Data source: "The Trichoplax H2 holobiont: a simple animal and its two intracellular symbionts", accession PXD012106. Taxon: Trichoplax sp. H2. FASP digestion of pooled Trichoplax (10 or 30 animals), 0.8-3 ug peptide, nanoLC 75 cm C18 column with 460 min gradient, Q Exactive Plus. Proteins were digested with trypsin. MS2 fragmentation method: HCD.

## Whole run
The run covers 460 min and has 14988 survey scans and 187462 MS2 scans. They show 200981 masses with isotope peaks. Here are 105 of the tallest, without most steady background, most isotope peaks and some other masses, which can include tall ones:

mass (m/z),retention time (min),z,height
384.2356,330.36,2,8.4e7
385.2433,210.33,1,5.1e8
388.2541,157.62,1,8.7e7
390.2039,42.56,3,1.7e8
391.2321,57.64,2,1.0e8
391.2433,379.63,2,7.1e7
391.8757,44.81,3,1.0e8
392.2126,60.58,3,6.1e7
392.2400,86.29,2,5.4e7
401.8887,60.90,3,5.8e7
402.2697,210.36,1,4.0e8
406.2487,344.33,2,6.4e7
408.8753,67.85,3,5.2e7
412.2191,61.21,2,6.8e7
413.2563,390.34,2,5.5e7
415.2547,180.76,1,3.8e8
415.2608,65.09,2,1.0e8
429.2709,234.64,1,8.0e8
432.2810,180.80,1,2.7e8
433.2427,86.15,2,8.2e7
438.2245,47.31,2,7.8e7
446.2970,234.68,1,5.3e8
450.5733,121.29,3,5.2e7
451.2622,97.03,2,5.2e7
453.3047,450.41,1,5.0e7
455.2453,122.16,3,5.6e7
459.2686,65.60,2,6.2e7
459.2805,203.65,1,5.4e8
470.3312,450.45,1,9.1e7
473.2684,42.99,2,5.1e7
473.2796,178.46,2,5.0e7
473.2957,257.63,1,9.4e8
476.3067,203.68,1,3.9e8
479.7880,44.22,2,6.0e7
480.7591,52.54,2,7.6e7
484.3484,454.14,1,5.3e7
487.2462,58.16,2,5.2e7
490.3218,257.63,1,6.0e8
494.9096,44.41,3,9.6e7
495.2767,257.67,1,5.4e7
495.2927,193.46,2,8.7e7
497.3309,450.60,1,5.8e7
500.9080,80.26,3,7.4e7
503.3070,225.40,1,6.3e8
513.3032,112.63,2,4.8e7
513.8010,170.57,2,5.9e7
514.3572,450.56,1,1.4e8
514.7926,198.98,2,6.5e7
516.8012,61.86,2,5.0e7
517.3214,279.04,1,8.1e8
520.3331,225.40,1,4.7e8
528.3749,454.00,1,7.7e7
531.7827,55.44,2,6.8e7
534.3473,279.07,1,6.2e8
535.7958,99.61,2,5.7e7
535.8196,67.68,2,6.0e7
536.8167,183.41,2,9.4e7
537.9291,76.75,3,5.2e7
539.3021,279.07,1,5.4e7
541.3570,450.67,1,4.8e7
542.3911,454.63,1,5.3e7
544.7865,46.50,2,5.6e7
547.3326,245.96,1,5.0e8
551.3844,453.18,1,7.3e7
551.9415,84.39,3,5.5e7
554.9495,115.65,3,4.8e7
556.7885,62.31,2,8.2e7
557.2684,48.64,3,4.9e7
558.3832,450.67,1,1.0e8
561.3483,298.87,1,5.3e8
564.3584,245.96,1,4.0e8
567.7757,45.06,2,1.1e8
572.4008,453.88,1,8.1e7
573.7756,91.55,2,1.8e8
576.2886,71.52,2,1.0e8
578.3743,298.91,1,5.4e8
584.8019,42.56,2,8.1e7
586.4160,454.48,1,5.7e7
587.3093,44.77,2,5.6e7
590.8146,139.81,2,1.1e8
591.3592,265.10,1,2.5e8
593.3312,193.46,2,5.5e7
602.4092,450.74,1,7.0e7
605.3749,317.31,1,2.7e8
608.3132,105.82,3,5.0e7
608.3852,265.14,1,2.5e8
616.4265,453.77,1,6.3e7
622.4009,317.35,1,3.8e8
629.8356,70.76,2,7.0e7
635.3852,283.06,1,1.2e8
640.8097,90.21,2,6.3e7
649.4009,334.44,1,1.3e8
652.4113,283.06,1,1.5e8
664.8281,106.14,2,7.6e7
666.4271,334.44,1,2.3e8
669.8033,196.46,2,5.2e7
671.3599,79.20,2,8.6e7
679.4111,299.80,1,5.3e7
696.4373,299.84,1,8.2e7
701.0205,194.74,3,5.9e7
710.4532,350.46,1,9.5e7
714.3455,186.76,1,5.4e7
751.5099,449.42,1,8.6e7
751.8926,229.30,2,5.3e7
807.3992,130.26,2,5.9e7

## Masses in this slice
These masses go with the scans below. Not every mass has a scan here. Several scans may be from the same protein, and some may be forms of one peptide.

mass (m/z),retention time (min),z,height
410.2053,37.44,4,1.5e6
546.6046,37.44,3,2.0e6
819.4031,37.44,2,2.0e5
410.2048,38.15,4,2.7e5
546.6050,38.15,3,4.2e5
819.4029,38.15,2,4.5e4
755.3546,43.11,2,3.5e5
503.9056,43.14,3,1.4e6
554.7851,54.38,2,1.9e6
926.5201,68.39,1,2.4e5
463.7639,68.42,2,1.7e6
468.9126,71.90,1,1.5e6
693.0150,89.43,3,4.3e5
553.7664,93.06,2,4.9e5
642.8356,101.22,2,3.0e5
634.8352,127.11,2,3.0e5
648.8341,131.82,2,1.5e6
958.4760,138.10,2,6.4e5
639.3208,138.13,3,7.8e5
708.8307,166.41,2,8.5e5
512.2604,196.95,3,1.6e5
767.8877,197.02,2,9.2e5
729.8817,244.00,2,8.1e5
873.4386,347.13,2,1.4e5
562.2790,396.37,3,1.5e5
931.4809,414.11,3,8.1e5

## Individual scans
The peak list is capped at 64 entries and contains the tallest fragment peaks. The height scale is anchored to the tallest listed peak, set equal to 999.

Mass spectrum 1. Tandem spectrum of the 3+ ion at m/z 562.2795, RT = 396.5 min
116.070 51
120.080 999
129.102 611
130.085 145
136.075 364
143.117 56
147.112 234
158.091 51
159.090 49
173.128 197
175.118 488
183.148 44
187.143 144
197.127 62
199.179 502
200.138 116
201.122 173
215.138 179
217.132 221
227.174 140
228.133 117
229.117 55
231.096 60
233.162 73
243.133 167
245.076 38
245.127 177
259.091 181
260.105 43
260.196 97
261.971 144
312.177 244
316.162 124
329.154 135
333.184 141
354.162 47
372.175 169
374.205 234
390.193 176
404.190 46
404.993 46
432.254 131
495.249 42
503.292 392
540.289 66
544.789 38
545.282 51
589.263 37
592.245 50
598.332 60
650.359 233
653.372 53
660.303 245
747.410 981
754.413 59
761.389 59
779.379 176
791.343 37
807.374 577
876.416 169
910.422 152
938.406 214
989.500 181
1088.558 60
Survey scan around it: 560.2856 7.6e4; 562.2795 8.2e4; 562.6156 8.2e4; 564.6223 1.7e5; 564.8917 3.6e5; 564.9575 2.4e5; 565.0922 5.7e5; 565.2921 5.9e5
Best match: GRDPYAFMPFAVGTR 0.99
Ions assigned:
y1: 175.12
y3: 333.18
y4: 432.25
y5: 503.29
y6: 650.36
y7: 747.41
y7++: 374.21
b3: 329.15
b5: 589.26
b6: 660.30
b7: 807.37
b7++: 404.19
b8: 938.41
y1-NH3: 158.09
y3-NH3: 316.16
a7: 779.38
a8: 910.42
internal PF-CO: 217.13
internal AVG: 228.13
internal PF: 245.13
immonium F: 120.08
immonium Y: 136.08

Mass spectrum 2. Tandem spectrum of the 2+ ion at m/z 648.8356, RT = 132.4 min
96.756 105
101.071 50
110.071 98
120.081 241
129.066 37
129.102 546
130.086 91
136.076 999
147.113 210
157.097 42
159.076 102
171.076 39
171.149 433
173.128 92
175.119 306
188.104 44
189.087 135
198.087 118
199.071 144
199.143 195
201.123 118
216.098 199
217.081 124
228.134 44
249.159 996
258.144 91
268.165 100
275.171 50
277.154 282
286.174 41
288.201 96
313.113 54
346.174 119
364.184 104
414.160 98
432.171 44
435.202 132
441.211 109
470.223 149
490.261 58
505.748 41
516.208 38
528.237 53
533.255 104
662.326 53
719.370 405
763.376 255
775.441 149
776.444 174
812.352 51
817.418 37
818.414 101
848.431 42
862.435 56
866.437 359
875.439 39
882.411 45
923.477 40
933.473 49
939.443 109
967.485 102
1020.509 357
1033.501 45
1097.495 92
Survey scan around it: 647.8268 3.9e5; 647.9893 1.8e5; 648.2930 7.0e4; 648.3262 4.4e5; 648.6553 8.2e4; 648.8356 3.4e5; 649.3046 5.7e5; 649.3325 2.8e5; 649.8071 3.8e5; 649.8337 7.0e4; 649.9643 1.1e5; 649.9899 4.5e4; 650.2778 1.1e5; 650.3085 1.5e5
Best match: YLSAVTNLC[Carbamidomethyl]QK 0.99
Ions assigned:
y1: 147.11
y2: 275.17
y3: 435.20
y5: 662.33
y6: 763.38
y7: 862.44
y8: 933.47
y9: 1020.51
b2: 277.15
b3: 364.18
y1-H2O: 129.10
y1-NH3: 130.09
y2-NH3: 258.14
b3-H2O: 346.17
a2: 249.16
immonium Q: 101.07
immonium Y: 136.08
Likely also present: DTNTFASASLDR, charge 2, m/z 649.30; its peaks: y1 175.12, b2 217.08, b4 432.17, y4 490.26, y7 719.37, y8 866.44, y9 967.49

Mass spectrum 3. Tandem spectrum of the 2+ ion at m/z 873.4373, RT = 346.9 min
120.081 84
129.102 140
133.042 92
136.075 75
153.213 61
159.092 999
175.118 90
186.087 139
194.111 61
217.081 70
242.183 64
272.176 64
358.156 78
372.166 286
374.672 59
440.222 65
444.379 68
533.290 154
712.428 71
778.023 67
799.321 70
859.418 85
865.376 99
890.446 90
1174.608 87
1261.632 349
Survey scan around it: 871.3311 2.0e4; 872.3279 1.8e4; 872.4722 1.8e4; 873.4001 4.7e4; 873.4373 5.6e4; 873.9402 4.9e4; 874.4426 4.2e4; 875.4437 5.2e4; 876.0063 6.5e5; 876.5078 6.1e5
Best match: ANWLSGNLDEIGSLEK 0.90
Ions assigned:
y5: 533.29
y8: 890.45
y11: 1174.61
y12: 1261.63
b2: 186.09
b3: 372.17
y1-H2O: 129.10
immonium W: 159.09

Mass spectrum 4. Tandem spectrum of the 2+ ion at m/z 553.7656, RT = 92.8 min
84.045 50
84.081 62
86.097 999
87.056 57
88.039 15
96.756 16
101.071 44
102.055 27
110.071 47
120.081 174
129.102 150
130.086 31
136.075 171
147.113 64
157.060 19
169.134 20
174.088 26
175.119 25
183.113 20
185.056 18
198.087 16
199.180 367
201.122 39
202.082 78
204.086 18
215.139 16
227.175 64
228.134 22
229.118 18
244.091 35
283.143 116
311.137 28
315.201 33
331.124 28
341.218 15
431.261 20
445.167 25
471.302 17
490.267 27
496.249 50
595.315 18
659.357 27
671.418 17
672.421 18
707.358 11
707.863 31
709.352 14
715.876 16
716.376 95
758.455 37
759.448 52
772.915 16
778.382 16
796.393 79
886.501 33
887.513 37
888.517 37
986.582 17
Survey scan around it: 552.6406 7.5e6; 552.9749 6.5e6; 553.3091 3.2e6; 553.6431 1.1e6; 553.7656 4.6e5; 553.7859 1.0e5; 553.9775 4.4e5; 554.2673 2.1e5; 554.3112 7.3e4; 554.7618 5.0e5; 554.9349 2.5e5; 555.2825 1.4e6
Best match: FYSNVAYSR 0.99
Ions assigned:
y1: 175.12
y4: 496.25
y5: 595.32
y6: 709.35
y7: 796.39
b2: 311.14
y7-H2O: 778.38
a2: 283.14
immonium N: 87.06
immonium F: 120.08
immonium Y: 136.08
Likely also present: IINSNEVQSSIRPAK, charge 3, m/z 552.64; its peaks: y1 147.11, b2 227.18, y3 315.20, b3 341.22, y4 471.30, y6 671.42, y8 886.50

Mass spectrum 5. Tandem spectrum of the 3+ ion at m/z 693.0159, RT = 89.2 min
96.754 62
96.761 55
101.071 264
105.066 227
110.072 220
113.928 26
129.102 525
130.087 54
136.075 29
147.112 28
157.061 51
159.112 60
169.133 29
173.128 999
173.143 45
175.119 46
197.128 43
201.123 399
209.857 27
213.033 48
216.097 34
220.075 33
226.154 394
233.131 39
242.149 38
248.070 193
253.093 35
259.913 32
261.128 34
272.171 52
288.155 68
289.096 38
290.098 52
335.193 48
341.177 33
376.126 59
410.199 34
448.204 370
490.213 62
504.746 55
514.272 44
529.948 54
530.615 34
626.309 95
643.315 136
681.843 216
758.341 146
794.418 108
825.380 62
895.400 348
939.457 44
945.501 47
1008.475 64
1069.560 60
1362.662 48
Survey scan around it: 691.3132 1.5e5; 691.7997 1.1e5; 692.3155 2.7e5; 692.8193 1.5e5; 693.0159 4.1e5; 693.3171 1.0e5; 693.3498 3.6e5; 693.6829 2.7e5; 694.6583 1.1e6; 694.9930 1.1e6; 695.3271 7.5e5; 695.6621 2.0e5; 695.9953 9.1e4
Best match: SLSSDPKPGSLIHDENQPR 0.99
Ions assigned:
y1: 175.12
y2: 272.17
y4: 514.27
y5: 643.32
y6: 758.34
y7: 895.40
y7++: 448.20
y8: 1008.48
y8++: 504.75
y12: 1362.66
y12++: 681.84
y14++: 794.42
y17+++: 626.31
b2: 201.12
b3: 288.16
b5: 490.21
b11: 1069.56
a2: 173.13
internal PK: 226.15
internal HD: 253.09
internal SSD: 290.10
immonium Q: 101.07
immonium H: 110.07

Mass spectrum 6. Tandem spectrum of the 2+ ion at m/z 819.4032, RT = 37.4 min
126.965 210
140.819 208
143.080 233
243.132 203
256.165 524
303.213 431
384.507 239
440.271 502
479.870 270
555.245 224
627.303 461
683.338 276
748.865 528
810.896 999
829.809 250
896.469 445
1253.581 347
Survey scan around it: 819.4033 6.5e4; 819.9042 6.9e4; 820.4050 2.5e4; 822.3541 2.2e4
Best match: AALENQDNVNEHRK 0.99
Ions assigned:
y2: 303.21
y3: 440.27
y7: 896.47
y10: 1253.58
b2: 143.08
b3: 256.17
b6: 627.30
prec-NH3++: 810.90
internal LE: 243.13

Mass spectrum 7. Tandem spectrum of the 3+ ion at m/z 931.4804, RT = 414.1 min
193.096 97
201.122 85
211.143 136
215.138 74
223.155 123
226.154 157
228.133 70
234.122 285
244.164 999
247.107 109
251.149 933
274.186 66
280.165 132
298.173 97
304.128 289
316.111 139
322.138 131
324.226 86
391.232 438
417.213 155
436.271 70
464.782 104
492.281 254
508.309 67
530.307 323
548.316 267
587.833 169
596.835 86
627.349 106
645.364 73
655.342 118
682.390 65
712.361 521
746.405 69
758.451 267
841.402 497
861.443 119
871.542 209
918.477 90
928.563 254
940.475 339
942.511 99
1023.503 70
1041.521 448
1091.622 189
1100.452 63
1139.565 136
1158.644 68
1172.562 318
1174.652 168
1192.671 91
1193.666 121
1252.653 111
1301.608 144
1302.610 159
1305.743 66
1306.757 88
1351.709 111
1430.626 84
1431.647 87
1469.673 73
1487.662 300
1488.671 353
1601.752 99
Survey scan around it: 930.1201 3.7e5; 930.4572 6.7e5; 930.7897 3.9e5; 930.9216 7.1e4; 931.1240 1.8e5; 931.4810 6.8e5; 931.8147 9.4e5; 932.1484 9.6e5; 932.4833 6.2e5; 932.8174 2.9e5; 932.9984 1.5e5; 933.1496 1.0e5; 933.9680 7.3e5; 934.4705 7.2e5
Best match: LHPTVPILGYTLGEEMTVEGYTFPK 0.99
Ions assigned:
y2: 244.16
y3: 391.23
y4: 492.28
y5: 655.34
y6: 712.36
y7: 841.40
y8: 940.48
y9: 1041.52
y10: 1172.56
y11: 1301.61
y12: 1430.63
y13: 1487.66
b2: 251.15
b5: 548.32
b6: 645.36
b7: 758.45
b8: 871.54
b8++: 436.27
b9: 928.56
b9++: 464.78
b10: 1091.62
b11: 1192.67
b11++: 596.84
b12: 1305.74
b14++: 746.41
y2-H2O: 226.15
y9-H2O: 1023.50
y13-H2O: 1469.67
b5-H2O: 530.31
b6-H2O: 627.35
b11-H2O: 1174.65
b11-H2O++: 587.83
a2: 223.16
internal TV: 201.12
internal PI: 211.14
internal TL: 215.14
internal PTV-H2O: 280.17
internal PTV: 298.17
internal GYT-H2O: 304.13
internal GEE: 316.11
internal GYT: 322.14
internal PIL: 324.23
internal PTVPI: 508.31
b11 13C: 1193.67
y11 13C: 1302.61
b12 13C: 1306.76
y13 13C: 1488.67

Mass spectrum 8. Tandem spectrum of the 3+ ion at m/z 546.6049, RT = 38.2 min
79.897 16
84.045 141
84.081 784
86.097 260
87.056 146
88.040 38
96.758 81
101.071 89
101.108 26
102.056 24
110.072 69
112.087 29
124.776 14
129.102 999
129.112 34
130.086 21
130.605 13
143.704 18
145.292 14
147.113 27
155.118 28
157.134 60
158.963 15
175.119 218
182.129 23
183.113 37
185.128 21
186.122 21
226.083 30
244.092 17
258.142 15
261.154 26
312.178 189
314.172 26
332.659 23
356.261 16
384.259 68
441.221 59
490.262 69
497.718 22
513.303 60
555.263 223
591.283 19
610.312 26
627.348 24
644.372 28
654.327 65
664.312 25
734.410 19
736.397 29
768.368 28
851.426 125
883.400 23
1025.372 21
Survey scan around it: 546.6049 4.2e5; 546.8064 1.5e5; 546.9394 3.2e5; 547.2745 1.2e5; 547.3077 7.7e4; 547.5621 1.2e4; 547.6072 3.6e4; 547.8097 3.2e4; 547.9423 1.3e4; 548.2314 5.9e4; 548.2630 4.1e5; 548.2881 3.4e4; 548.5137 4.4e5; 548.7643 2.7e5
Best match: KAALENQDNVNEHR 0.99
Ions assigned:
y1: 175.12
y2: 312.18
y3: 441.22
y4: 555.26
y5: 654.33
y6: 768.37
y7: 883.40
b4: 384.26
b5: 513.30
b6: 627.35
b6++: 314.17
y8-NH3++: 497.72
b2-H2O: 182.13
b2-NH3: 183.11
b6-NH3: 610.31
a1: 101.11
immonium E-H2O: 84.05
immonium K-NH3: 84.08
immonium L/I: 86.10
immonium N: 87.06
immonium D: 88.04
immonium Q: 101.07
immonium E: 102.06
immonium H: 110.07
immonium R-NH3: 112.09
immonium R: 129.11

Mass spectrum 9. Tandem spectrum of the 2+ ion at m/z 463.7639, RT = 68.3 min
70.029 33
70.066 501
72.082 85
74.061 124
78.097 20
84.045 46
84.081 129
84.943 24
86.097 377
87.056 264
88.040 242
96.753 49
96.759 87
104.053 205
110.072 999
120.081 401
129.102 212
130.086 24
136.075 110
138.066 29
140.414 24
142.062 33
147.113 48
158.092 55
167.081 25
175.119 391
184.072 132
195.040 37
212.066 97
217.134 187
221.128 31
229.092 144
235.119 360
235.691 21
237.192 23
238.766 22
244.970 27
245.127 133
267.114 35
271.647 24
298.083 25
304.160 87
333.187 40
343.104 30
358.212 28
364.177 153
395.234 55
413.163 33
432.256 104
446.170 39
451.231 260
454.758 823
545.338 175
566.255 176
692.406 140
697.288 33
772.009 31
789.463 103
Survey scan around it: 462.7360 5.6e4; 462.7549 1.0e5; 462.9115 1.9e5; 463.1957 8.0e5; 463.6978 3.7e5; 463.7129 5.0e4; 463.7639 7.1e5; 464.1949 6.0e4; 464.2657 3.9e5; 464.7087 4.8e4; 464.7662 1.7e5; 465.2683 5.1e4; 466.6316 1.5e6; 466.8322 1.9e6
Best match: HPFLVASR 0.99
Ions assigned:
y1: 175.12
y3: 333.19
y4: 432.26
y5: 545.34
y6: 692.41
y7: 789.46
y7++: 395.23
b2: 235.12
y1-NH3: 158.09
y2-NH3: 245.13
b3-H2O: 364.18
prec-H2O++: 454.76
internal PFL: 358.21
immonium P: 70.07
immonium V: 72.08
immonium L/I: 86.10
immonium H: 110.07
immonium F: 120.08

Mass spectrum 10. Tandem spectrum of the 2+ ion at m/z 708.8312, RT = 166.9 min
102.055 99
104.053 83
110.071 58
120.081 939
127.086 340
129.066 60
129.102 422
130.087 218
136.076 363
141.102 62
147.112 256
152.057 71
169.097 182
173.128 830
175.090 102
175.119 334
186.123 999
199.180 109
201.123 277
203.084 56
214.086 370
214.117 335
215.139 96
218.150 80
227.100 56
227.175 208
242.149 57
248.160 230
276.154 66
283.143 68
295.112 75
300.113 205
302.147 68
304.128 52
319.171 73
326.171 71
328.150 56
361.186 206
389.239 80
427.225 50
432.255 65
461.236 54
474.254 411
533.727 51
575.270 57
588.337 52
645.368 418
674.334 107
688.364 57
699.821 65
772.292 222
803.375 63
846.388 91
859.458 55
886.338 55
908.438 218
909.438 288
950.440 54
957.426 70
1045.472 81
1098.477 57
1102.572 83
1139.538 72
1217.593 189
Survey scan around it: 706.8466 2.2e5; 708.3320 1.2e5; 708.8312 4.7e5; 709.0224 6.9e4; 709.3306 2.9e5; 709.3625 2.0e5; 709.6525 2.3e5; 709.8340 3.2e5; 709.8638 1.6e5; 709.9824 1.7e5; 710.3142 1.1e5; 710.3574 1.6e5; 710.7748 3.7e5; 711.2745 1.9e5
Best match: C[Pyro-carbamidomethyl]REEVDNVLGSR 0.40; alternatively NVFM[Oxidation]GYLNNEAK at M+1 0.10
Different peptides fit this precursor.
Ions assigned (top candidate):
y1: 175.12
y3: 319.17
y4: 432.26
y6: 645.37
y8: 859.46
b2: 300.11
b6: 772.29
b7: 886.34
b9: 1098.48
y3-NH3: 302.15
prec-H2O++: 699.82
immonium E: 102.06

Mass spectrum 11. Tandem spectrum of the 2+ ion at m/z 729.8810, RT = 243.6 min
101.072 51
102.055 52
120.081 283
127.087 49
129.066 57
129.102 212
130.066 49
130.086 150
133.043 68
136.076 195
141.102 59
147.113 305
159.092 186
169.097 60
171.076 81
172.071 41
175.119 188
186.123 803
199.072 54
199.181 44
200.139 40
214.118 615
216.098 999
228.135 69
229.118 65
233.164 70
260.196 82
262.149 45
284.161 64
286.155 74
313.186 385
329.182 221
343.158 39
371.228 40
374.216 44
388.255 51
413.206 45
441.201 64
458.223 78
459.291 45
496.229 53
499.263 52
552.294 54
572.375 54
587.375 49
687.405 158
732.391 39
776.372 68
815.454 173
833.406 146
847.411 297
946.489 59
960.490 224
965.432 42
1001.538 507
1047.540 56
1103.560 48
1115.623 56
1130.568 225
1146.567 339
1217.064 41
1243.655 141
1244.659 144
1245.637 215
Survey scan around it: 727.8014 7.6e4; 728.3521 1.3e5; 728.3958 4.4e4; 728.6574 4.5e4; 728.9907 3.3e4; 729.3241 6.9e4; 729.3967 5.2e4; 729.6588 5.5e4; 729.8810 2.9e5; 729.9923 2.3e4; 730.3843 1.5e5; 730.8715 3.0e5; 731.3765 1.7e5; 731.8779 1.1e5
Best match: TNLEWQDLAQLK 0.99
Ions assigned:
y1: 147.11
y2: 260.20
y3: 388.26
y4: 459.29
y5: 572.38
y6: 687.41
y7: 815.45
y8: 1001.54
y10: 1243.66
b2: 216.10
b3: 329.18
b4: 458.22
y1-H2O: 129.10
y1-NH3: 130.09
y3-NH3: 371.23
b2-NH3: 199.07
b4-NH3: 441.20
internal LAQ: 313.19
immonium Q: 101.07
immonium E: 102.06
immonium W: 159.09
y10 13C: 1244.66

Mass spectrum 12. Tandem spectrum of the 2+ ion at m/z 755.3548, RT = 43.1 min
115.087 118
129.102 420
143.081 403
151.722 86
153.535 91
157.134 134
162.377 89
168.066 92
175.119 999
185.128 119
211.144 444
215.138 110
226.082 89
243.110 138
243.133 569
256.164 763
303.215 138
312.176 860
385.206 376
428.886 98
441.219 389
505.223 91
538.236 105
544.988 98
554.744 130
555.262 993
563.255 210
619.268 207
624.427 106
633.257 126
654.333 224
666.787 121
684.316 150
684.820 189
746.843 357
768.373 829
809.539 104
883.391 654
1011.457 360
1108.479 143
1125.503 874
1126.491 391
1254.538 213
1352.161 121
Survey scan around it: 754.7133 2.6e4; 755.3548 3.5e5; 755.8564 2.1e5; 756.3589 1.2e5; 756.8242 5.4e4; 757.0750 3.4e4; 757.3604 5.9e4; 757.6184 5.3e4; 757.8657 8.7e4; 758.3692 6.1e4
Compared with scan 6, this peptide measures about 128.10 Da lighter. Recurring here: that scan's b2 and b3. Shifted by that mass: scan 6's y2 to 175.12 (y1 here), y3 to 312.18 (y2 here), y7 to 768.37 (y6 here), y10 to 1125.50 (y9 here).
Best match: AALENQDNVNEHR 0.99
Ions assigned:
y1: 175.12
y2: 312.18
y3: 441.22
y4: 555.26
y5: 654.33
y6: 768.37
y7: 883.39
y8: 1011.46
y9: 1125.50
y9++: 563.26
y10: 1254.54
y11++: 684.32
b2: 143.08
b3: 256.16
b4: 385.21
y4-NH3: 538.24
y9-NH3: 1108.48
y9-NH3++: 554.74
y10-NH3++: 619.27
a2: 115.09
prec-NH3++: 746.84
internal AL-CO: 157.13
internal AL: 185.13
internal LE-CO: 215.14
internal NQ: 243.11
internal LE: 243.13
y11++ 13C: 684.82

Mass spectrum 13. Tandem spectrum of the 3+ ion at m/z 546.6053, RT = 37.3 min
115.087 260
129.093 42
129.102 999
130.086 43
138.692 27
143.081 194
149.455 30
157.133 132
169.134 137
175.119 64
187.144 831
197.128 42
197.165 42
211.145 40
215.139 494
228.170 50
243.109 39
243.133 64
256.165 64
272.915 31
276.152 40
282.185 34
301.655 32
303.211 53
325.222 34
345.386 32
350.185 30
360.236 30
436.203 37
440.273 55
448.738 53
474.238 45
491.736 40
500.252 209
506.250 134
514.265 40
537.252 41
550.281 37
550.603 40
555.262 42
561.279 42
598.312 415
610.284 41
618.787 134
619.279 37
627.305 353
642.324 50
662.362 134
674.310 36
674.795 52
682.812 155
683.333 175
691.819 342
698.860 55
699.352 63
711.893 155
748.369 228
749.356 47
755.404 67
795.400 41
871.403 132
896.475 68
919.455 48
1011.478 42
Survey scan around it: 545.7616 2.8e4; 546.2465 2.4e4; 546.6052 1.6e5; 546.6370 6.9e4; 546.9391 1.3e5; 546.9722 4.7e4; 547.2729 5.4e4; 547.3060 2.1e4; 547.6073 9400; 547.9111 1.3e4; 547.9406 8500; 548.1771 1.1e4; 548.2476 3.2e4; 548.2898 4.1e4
The same neutral mass as scan 6, in a different charge state and at about the same time. Recurring here: that scan's b2, b3, b6, y2, y3 and y7.
Best match: AALENQDNVNEHRK 0.90
Ions assigned:
y2: 303.21
y3: 440.27
y7: 896.48
y7++: 448.74
y8: 1011.48
y8++: 506.25
y11++: 691.82
y12++: 748.37
b2: 143.08
b3: 256.17
b6: 627.31
y1-H2O: 129.10
y1-NH3: 130.09
y4-H2O++: 276.15
y9-H2O++: 561.28
y10-NH3++: 618.79
y11-H2O++: 682.81
b6-NH3: 610.28
a2: 115.09
a3: 228.17
internal NEHR: 537.25

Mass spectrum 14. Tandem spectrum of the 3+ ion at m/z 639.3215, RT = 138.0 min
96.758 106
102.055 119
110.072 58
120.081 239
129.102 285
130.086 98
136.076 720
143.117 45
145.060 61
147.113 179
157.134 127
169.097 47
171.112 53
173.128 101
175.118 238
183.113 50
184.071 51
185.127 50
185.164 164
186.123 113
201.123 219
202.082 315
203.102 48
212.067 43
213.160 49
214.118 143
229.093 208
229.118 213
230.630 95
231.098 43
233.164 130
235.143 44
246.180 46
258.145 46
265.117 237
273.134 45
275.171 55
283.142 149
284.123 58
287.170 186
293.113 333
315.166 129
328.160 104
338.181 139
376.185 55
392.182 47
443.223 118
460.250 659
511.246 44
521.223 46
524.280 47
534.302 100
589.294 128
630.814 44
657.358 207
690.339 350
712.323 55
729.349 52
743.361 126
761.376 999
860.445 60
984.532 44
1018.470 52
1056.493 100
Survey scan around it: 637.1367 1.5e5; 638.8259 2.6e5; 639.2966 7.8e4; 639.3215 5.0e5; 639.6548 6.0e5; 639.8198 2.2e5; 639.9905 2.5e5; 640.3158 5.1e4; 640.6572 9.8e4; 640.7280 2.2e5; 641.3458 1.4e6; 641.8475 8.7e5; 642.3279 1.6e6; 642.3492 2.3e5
Best match: SGGLSNNVVNNVATEPTSR 0.99
Ions assigned:
y1: 175.12
y4: 460.25
y4++: 230.63
y5: 589.29
y6: 690.34
y7: 761.38
y8: 860.45
b2: 145.06
b3: 202.08
b4: 315.17
b8: 729.35
y4-NH3: 443.22
y7-H2O: 743.36
b3-H2O: 184.07
b8-NH3: 712.32
a4: 287.17
internal GLS: 258.15
internal NNV: 328.16
immonium E: 102.06

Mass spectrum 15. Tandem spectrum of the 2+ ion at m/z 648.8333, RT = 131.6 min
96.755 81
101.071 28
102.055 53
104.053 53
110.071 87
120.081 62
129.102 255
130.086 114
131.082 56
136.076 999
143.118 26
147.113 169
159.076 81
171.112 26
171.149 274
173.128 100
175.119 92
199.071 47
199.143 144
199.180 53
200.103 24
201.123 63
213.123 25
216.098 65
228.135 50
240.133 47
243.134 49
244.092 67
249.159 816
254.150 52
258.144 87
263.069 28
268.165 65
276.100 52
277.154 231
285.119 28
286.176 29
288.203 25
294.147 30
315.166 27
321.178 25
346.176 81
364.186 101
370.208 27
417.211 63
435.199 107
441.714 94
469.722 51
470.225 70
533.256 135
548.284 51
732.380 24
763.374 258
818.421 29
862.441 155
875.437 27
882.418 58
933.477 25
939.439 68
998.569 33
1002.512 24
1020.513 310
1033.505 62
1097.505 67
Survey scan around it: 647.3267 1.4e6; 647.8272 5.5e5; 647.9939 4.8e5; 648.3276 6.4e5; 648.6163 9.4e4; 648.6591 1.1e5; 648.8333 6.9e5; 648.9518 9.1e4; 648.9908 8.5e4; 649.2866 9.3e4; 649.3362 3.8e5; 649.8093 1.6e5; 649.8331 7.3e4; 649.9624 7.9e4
The same precursor as scan 2. The peaks in common include that scan's b2, b3, y1, y3, y6, y7, y8 and y9.
Best match: YLSAVTNLC[Carbamidomethyl]QK 0.99
Ions assigned:
y1: 147.11
y3: 435.20
y4: 548.28
y6: 763.37
y7: 862.44
y8: 933.48
y9: 1020.51
b2: 277.15
b3: 364.19
y1-H2O: 129.10
y1-NH3: 130.09
y2-NH3: 258.14
y9-H2O: 1002.51
b3-H2O: 346.18
b4-H2O: 417.21
a2: 249.16
internal SA-CO: 131.08
internal AV-CO: 143.12
internal SA: 159.08
internal AV: 171.11
internal LS-CO: 173.13
internal LS: 201.12
internal TN: 216.10
internal NL: 228.14
internal VTN: 315.17
immonium Q: 101.07
immonium Y: 136.08

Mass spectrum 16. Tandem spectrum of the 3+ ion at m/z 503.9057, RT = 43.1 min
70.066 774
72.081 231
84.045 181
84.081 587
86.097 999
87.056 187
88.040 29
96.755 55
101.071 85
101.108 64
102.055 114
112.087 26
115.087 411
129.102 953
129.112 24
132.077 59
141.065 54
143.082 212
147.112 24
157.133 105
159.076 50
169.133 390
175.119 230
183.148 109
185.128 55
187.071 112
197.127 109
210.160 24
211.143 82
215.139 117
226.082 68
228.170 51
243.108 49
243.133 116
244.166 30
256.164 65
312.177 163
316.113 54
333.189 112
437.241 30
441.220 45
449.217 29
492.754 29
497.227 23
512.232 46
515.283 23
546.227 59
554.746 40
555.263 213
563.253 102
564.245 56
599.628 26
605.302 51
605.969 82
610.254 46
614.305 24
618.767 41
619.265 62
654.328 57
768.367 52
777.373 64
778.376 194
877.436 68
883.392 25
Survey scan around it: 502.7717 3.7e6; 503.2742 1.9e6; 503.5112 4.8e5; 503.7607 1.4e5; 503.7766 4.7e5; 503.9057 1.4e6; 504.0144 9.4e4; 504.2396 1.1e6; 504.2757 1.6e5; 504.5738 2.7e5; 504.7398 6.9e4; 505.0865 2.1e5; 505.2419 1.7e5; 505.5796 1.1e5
Same neutral mass as scan 12, at another charge and at about the same time. The peaks in common include scan 12's y1, y2, y3, y4, y5, y6, y7 and y9++.
Best match: AALENQDNVNEHR 0.99
Ions assigned:
y1: 175.12
y2: 312.18
y3: 441.22
y4: 555.26
y5: 654.33
y6: 768.37
y7: 883.39
y9++: 563.25
b2: 143.08
b3: 256.16
y8-H2O++: 497.23
y9-NH3++: 554.75
y10-H2O++: 618.77
y10-NH3++: 619.27
a2: 115.09
a3: 228.17
immonium V: 72.08
immonium E-H2O: 84.05
immonium L/I: 86.10
immonium N: 87.06
immonium D: 88.04
immonium Q: 101.07
immonium E: 102.06
immonium R-NH3: 112.09
immonium R: 129.11

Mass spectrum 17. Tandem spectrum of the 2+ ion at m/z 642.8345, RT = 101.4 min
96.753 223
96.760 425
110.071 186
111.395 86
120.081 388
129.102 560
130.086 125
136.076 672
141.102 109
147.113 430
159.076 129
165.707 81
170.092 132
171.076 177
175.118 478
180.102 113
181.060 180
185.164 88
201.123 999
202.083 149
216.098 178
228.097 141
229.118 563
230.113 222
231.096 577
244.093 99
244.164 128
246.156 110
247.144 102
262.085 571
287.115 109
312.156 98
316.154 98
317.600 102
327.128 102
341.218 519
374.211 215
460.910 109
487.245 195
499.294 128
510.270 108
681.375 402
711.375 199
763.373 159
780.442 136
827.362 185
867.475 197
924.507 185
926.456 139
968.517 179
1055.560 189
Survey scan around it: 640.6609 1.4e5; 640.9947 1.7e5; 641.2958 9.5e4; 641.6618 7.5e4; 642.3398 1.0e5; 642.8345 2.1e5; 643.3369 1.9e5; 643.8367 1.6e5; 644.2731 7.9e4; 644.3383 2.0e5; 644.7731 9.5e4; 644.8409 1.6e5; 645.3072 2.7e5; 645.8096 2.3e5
Best match: NM[Oxidation]VSSPQIAPPK 0.80
Ions assigned:
y1: 147.11
y2: 244.16
y3: 341.22
y9: 924.51
b2: 262.09
y1-H2O: 129.10
y1-NH3: 130.09
b9-H2O: 926.46
Likely also present: DLSTSVGHLQAR, charge 2, m/z 642.34; its peaks: y1 175.12, b2 229.12, y2 246.16, y3 374.21, y6 681.38, y7 780.44, y8 867.48, y10 1055.56

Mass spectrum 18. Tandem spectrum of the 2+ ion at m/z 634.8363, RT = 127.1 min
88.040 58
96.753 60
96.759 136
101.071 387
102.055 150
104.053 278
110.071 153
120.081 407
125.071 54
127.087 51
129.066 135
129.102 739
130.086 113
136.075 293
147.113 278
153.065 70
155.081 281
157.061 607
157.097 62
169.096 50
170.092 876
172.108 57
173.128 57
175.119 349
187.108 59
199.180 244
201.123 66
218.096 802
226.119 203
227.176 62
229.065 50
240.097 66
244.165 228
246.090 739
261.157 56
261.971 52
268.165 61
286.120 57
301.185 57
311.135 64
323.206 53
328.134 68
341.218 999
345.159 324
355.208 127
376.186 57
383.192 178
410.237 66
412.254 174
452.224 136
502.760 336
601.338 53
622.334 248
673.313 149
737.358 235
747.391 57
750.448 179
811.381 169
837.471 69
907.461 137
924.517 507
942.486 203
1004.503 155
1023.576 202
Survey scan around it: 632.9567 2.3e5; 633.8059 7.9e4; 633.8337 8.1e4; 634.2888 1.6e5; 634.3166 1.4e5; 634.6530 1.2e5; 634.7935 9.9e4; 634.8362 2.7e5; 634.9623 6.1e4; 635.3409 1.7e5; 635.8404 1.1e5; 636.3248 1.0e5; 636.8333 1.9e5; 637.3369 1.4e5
Best match: NMVSSPQIAPPK 0.99
Ions assigned:
y1: 147.11
y2: 244.17
y3: 341.22
y4: 412.25
y7: 750.45
y8: 837.47
y9: 924.52
y10: 1023.58
b2: 246.09
b3: 345.16
y1-H2O: 129.10
y1-NH3: 130.09
y3-H2O: 323.21
y8-H2O++: 410.24
b2-NH3: 229.07
b3-NH3: 328.13
a2: 218.10
immonium Q: 101.07
immonium M: 104.05

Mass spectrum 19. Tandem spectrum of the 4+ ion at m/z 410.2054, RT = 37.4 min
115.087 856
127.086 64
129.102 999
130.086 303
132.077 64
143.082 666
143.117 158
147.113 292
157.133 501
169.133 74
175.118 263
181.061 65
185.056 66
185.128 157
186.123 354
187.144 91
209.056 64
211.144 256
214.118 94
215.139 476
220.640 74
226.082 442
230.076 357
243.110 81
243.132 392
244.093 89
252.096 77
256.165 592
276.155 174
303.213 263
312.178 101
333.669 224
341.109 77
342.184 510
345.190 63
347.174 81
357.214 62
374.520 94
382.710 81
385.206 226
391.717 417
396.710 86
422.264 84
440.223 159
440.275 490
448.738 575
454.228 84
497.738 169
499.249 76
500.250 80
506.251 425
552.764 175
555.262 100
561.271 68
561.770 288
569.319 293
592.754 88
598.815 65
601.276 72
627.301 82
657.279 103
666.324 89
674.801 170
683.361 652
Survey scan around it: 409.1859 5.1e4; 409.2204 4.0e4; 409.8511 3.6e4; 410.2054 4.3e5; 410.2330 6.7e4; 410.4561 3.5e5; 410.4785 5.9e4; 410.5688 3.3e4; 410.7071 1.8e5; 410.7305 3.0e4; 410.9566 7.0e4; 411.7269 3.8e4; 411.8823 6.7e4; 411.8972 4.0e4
Same neutral mass as scan 6, in a different charge state and at about the same time. Shared peaks include that scan's b2, b3, b6, y2 and y3.
Best match: AALENQDNVNEHRK 0.99
Ions assigned:
y1: 147.11
y2: 303.21
y3: 440.28
y3++: 220.64
y4: 569.32
y5: 683.36
y5++: 342.18
y6++: 391.72
y7++: 448.74
y8++: 506.25
b2: 143.08
b3: 256.17
b4: 385.21
b5: 499.25
b6: 627.30
y1-H2O: 129.10
y1-NH3: 130.09
y3-H2O: 422.26
y4-H2O++: 276.16
y5-NH3: 666.32
y5-NH3++: 333.67
y6-H2O++: 382.71
y7-NH3++: 440.22
y8-NH3++: 497.74
y9-H2O++: 561.27
y9-NH3++: 561.77
a2: 115.09
a4: 357.21
internal AL-CO: 157.13
internal AL: 185.13
internal NV-CO: 186.12
internal NV: 214.12
internal LE-CO: 215.14
internal EN-H2O: 226.08
internal DN: 230.08
internal NQ: 243.11
internal LE: 243.13
internal EN: 244.09

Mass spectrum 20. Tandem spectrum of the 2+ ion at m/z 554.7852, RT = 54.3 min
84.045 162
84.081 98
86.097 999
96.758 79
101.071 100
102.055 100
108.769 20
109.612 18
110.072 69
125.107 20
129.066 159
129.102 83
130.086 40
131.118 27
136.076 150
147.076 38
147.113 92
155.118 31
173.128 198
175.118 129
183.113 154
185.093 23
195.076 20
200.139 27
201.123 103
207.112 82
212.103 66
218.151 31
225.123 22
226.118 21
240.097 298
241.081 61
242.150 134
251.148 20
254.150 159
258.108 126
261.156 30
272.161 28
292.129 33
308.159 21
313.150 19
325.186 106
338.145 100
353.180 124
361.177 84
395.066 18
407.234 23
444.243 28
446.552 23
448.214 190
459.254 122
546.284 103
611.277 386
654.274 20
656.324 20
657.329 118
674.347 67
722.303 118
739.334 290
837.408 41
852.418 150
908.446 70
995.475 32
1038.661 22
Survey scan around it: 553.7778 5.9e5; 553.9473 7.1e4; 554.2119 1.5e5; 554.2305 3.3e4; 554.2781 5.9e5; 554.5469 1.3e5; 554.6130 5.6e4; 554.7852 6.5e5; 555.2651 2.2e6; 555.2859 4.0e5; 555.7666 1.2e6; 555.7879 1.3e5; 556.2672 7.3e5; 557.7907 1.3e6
Best match: LSAYQSPTNK 0.99
Ions assigned:
y1: 147.11
y2: 261.16
y4: 459.25
y5: 546.28
y6: 674.35
y7: 837.41
y8: 908.45
y9: 995.48
b2: 201.12
b3: 272.16
y1-H2O: 129.10
y1-NH3: 130.09
b2-H2O: 183.11
b3-H2O: 254.15
a2: 173.13
internal QSP: 313.15
immonium Q-NH3: 84.05
immonium K-NH3: 84.08
immonium L/I: 86.10
immonium Q: 101.07
immonium Y: 136.08
Likely also present: EQIQYSGER, charge 2, m/z 555.26; its peaks: y1 175.12, b2 258.11, y4 448.21, y5 611.28, y6 739.33, y7 852.42

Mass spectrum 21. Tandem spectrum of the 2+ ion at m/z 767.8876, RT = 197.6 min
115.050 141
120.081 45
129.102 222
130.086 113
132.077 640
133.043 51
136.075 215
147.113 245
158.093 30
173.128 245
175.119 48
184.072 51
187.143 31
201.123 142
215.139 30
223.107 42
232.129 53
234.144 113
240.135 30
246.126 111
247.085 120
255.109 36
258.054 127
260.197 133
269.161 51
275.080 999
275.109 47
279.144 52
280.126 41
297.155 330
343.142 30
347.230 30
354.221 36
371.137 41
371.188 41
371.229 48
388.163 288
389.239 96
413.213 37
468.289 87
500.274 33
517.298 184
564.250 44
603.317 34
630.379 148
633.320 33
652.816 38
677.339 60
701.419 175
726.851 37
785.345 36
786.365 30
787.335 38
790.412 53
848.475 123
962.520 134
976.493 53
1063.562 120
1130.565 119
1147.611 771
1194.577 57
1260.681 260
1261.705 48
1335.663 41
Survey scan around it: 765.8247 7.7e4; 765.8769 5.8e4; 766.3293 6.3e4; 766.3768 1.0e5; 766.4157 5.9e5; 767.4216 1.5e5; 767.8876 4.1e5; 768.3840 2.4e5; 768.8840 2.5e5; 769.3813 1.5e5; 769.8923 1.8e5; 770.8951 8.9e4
Best match: NC[Carbamidomethyl]IGQNFALQELK 0.99
Ions assigned:
y1: 147.11
y2: 260.20
y3: 389.24
y4: 517.30
y5: 630.38
y6: 701.42
y7: 848.48
y8: 962.52
y10: 1147.61
y11: 1260.68
b2: 275.08
b3: 388.16
y1-H2O: 129.10
y1-NH3: 130.09
y3-H2O: 371.23
y4-NH3: 500.27
b2-NH3: 258.05
b3-NH3: 371.14
a2: 247.09
internal IGQN: 413.21
immonium F: 120.08
immonium C(cam): 133.04

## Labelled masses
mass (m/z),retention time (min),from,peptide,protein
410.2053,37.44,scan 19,AALENQDNVNEHRK,Cytochrome P450 (B3SEV3)
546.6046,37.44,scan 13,AALENQDNVNEHRK,Cytochrome P450 (B3SEV3)
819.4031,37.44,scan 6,AALENQDNVNEHRK,Cytochrome P450 (B3SEV3)
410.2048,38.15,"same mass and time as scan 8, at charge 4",KAALENQDNVNEHR,Cytochrome P450 (B3SEV3)
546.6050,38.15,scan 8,KAALENQDNVNEHR,Cytochrome P450 (B3SEV3)
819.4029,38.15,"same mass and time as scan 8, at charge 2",KAALENQDNVNEHR,Cytochrome P450 (B3SEV3)
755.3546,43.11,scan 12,AALENQDNVNEHR,Cytochrome P450 (B3SEV3)
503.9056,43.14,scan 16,AALENQDNVNEHR,Cytochrome P450 (B3SEV3)
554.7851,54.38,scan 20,LSAYQSPTNK,Sec16 Sec23-binding domain-containing protein (B3S631)
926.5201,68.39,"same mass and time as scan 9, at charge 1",HPFLVASR,Cytochrome P450 (B3SEV3)
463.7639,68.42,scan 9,HPFLVASR,Cytochrome P450 (B3SEV3)
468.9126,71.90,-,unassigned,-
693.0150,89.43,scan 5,SLSSDPKPGSLIHDENQPR,Sec16 Sec23-binding domain-containing protein (B3S631)
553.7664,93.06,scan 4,FYSNVAYSR,Cytochrome P450 (B3SEV3)
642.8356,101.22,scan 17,NM[Oxidation]VSSPQIAPPK (uncertain),"Sec16 Sec23-binding domain-containing protein (B3S631), if the peptide is right"
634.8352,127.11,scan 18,NMVSSPQIAPPK,Sec16 Sec23-binding domain-containing protein (B3S631)
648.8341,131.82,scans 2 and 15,YLSAVTNLC[Carbamidomethyl]QK,Cytochrome P450 (B3SEV3)
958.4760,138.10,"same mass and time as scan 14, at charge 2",SGGLSNNVVNNVATEPTSR,Sec16 Sec23-binding domain-containing protein (B3S631)
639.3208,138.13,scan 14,SGGLSNNVVNNVATEPTSR,Sec16 Sec23-binding domain-containing protein (B3S631)
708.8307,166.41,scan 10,C[Pyro-carbamidomethyl]REEVDNVLGSR (only a guess),"Cytochrome P450 (B3SEV3), if the peptide is right"
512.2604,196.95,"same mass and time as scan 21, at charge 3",NC[Carbamidomethyl]IGQNFALQELK,Cytochrome P450 (B3SEV3)
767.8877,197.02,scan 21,NC[Carbamidomethyl]IGQNFALQELK,Cytochrome P450 (B3SEV3)
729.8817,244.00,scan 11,TNLEWQDLAQLK,Cytochrome P450 (B3SEV3)
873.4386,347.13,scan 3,ANWLSGNLDEIGSLEK,Cytochrome P450 (B3SEV3)
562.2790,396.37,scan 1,GRDPYAFMPFAVGTR,Cytochrome P450 (B3SEV3)
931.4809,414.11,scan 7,LHPTVPILGYTLGEEMTVEGYTFPK,Cytochrome P450 (B3SEV3)

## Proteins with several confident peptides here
- Scans 1, 2, 3, 4, 6, 7, 8, 9, 11, 12, 13, 15, 16, 19 and 21: 11 peptides of Cytochrome P450 (TRIADDRAFT_34712, B3SEV3, Trichoplax adhaerens). These scans cover residues 18-44, 178-185, 215-223, 234-248, 320-331, 343-367 and 403-430 of its 471 residues. Scan 10 may belong here too.
- Scans 5, 14, 18 and 20: 4 peptides of Sec16 Sec23-binding domain-containing protein (TRIADDRAFT_64202, B3S631, Trichoplax adhaerens). These scans cover residues 699-717, 742-760 and 837-858 of its 978 residues. Scan 17 may belong here too.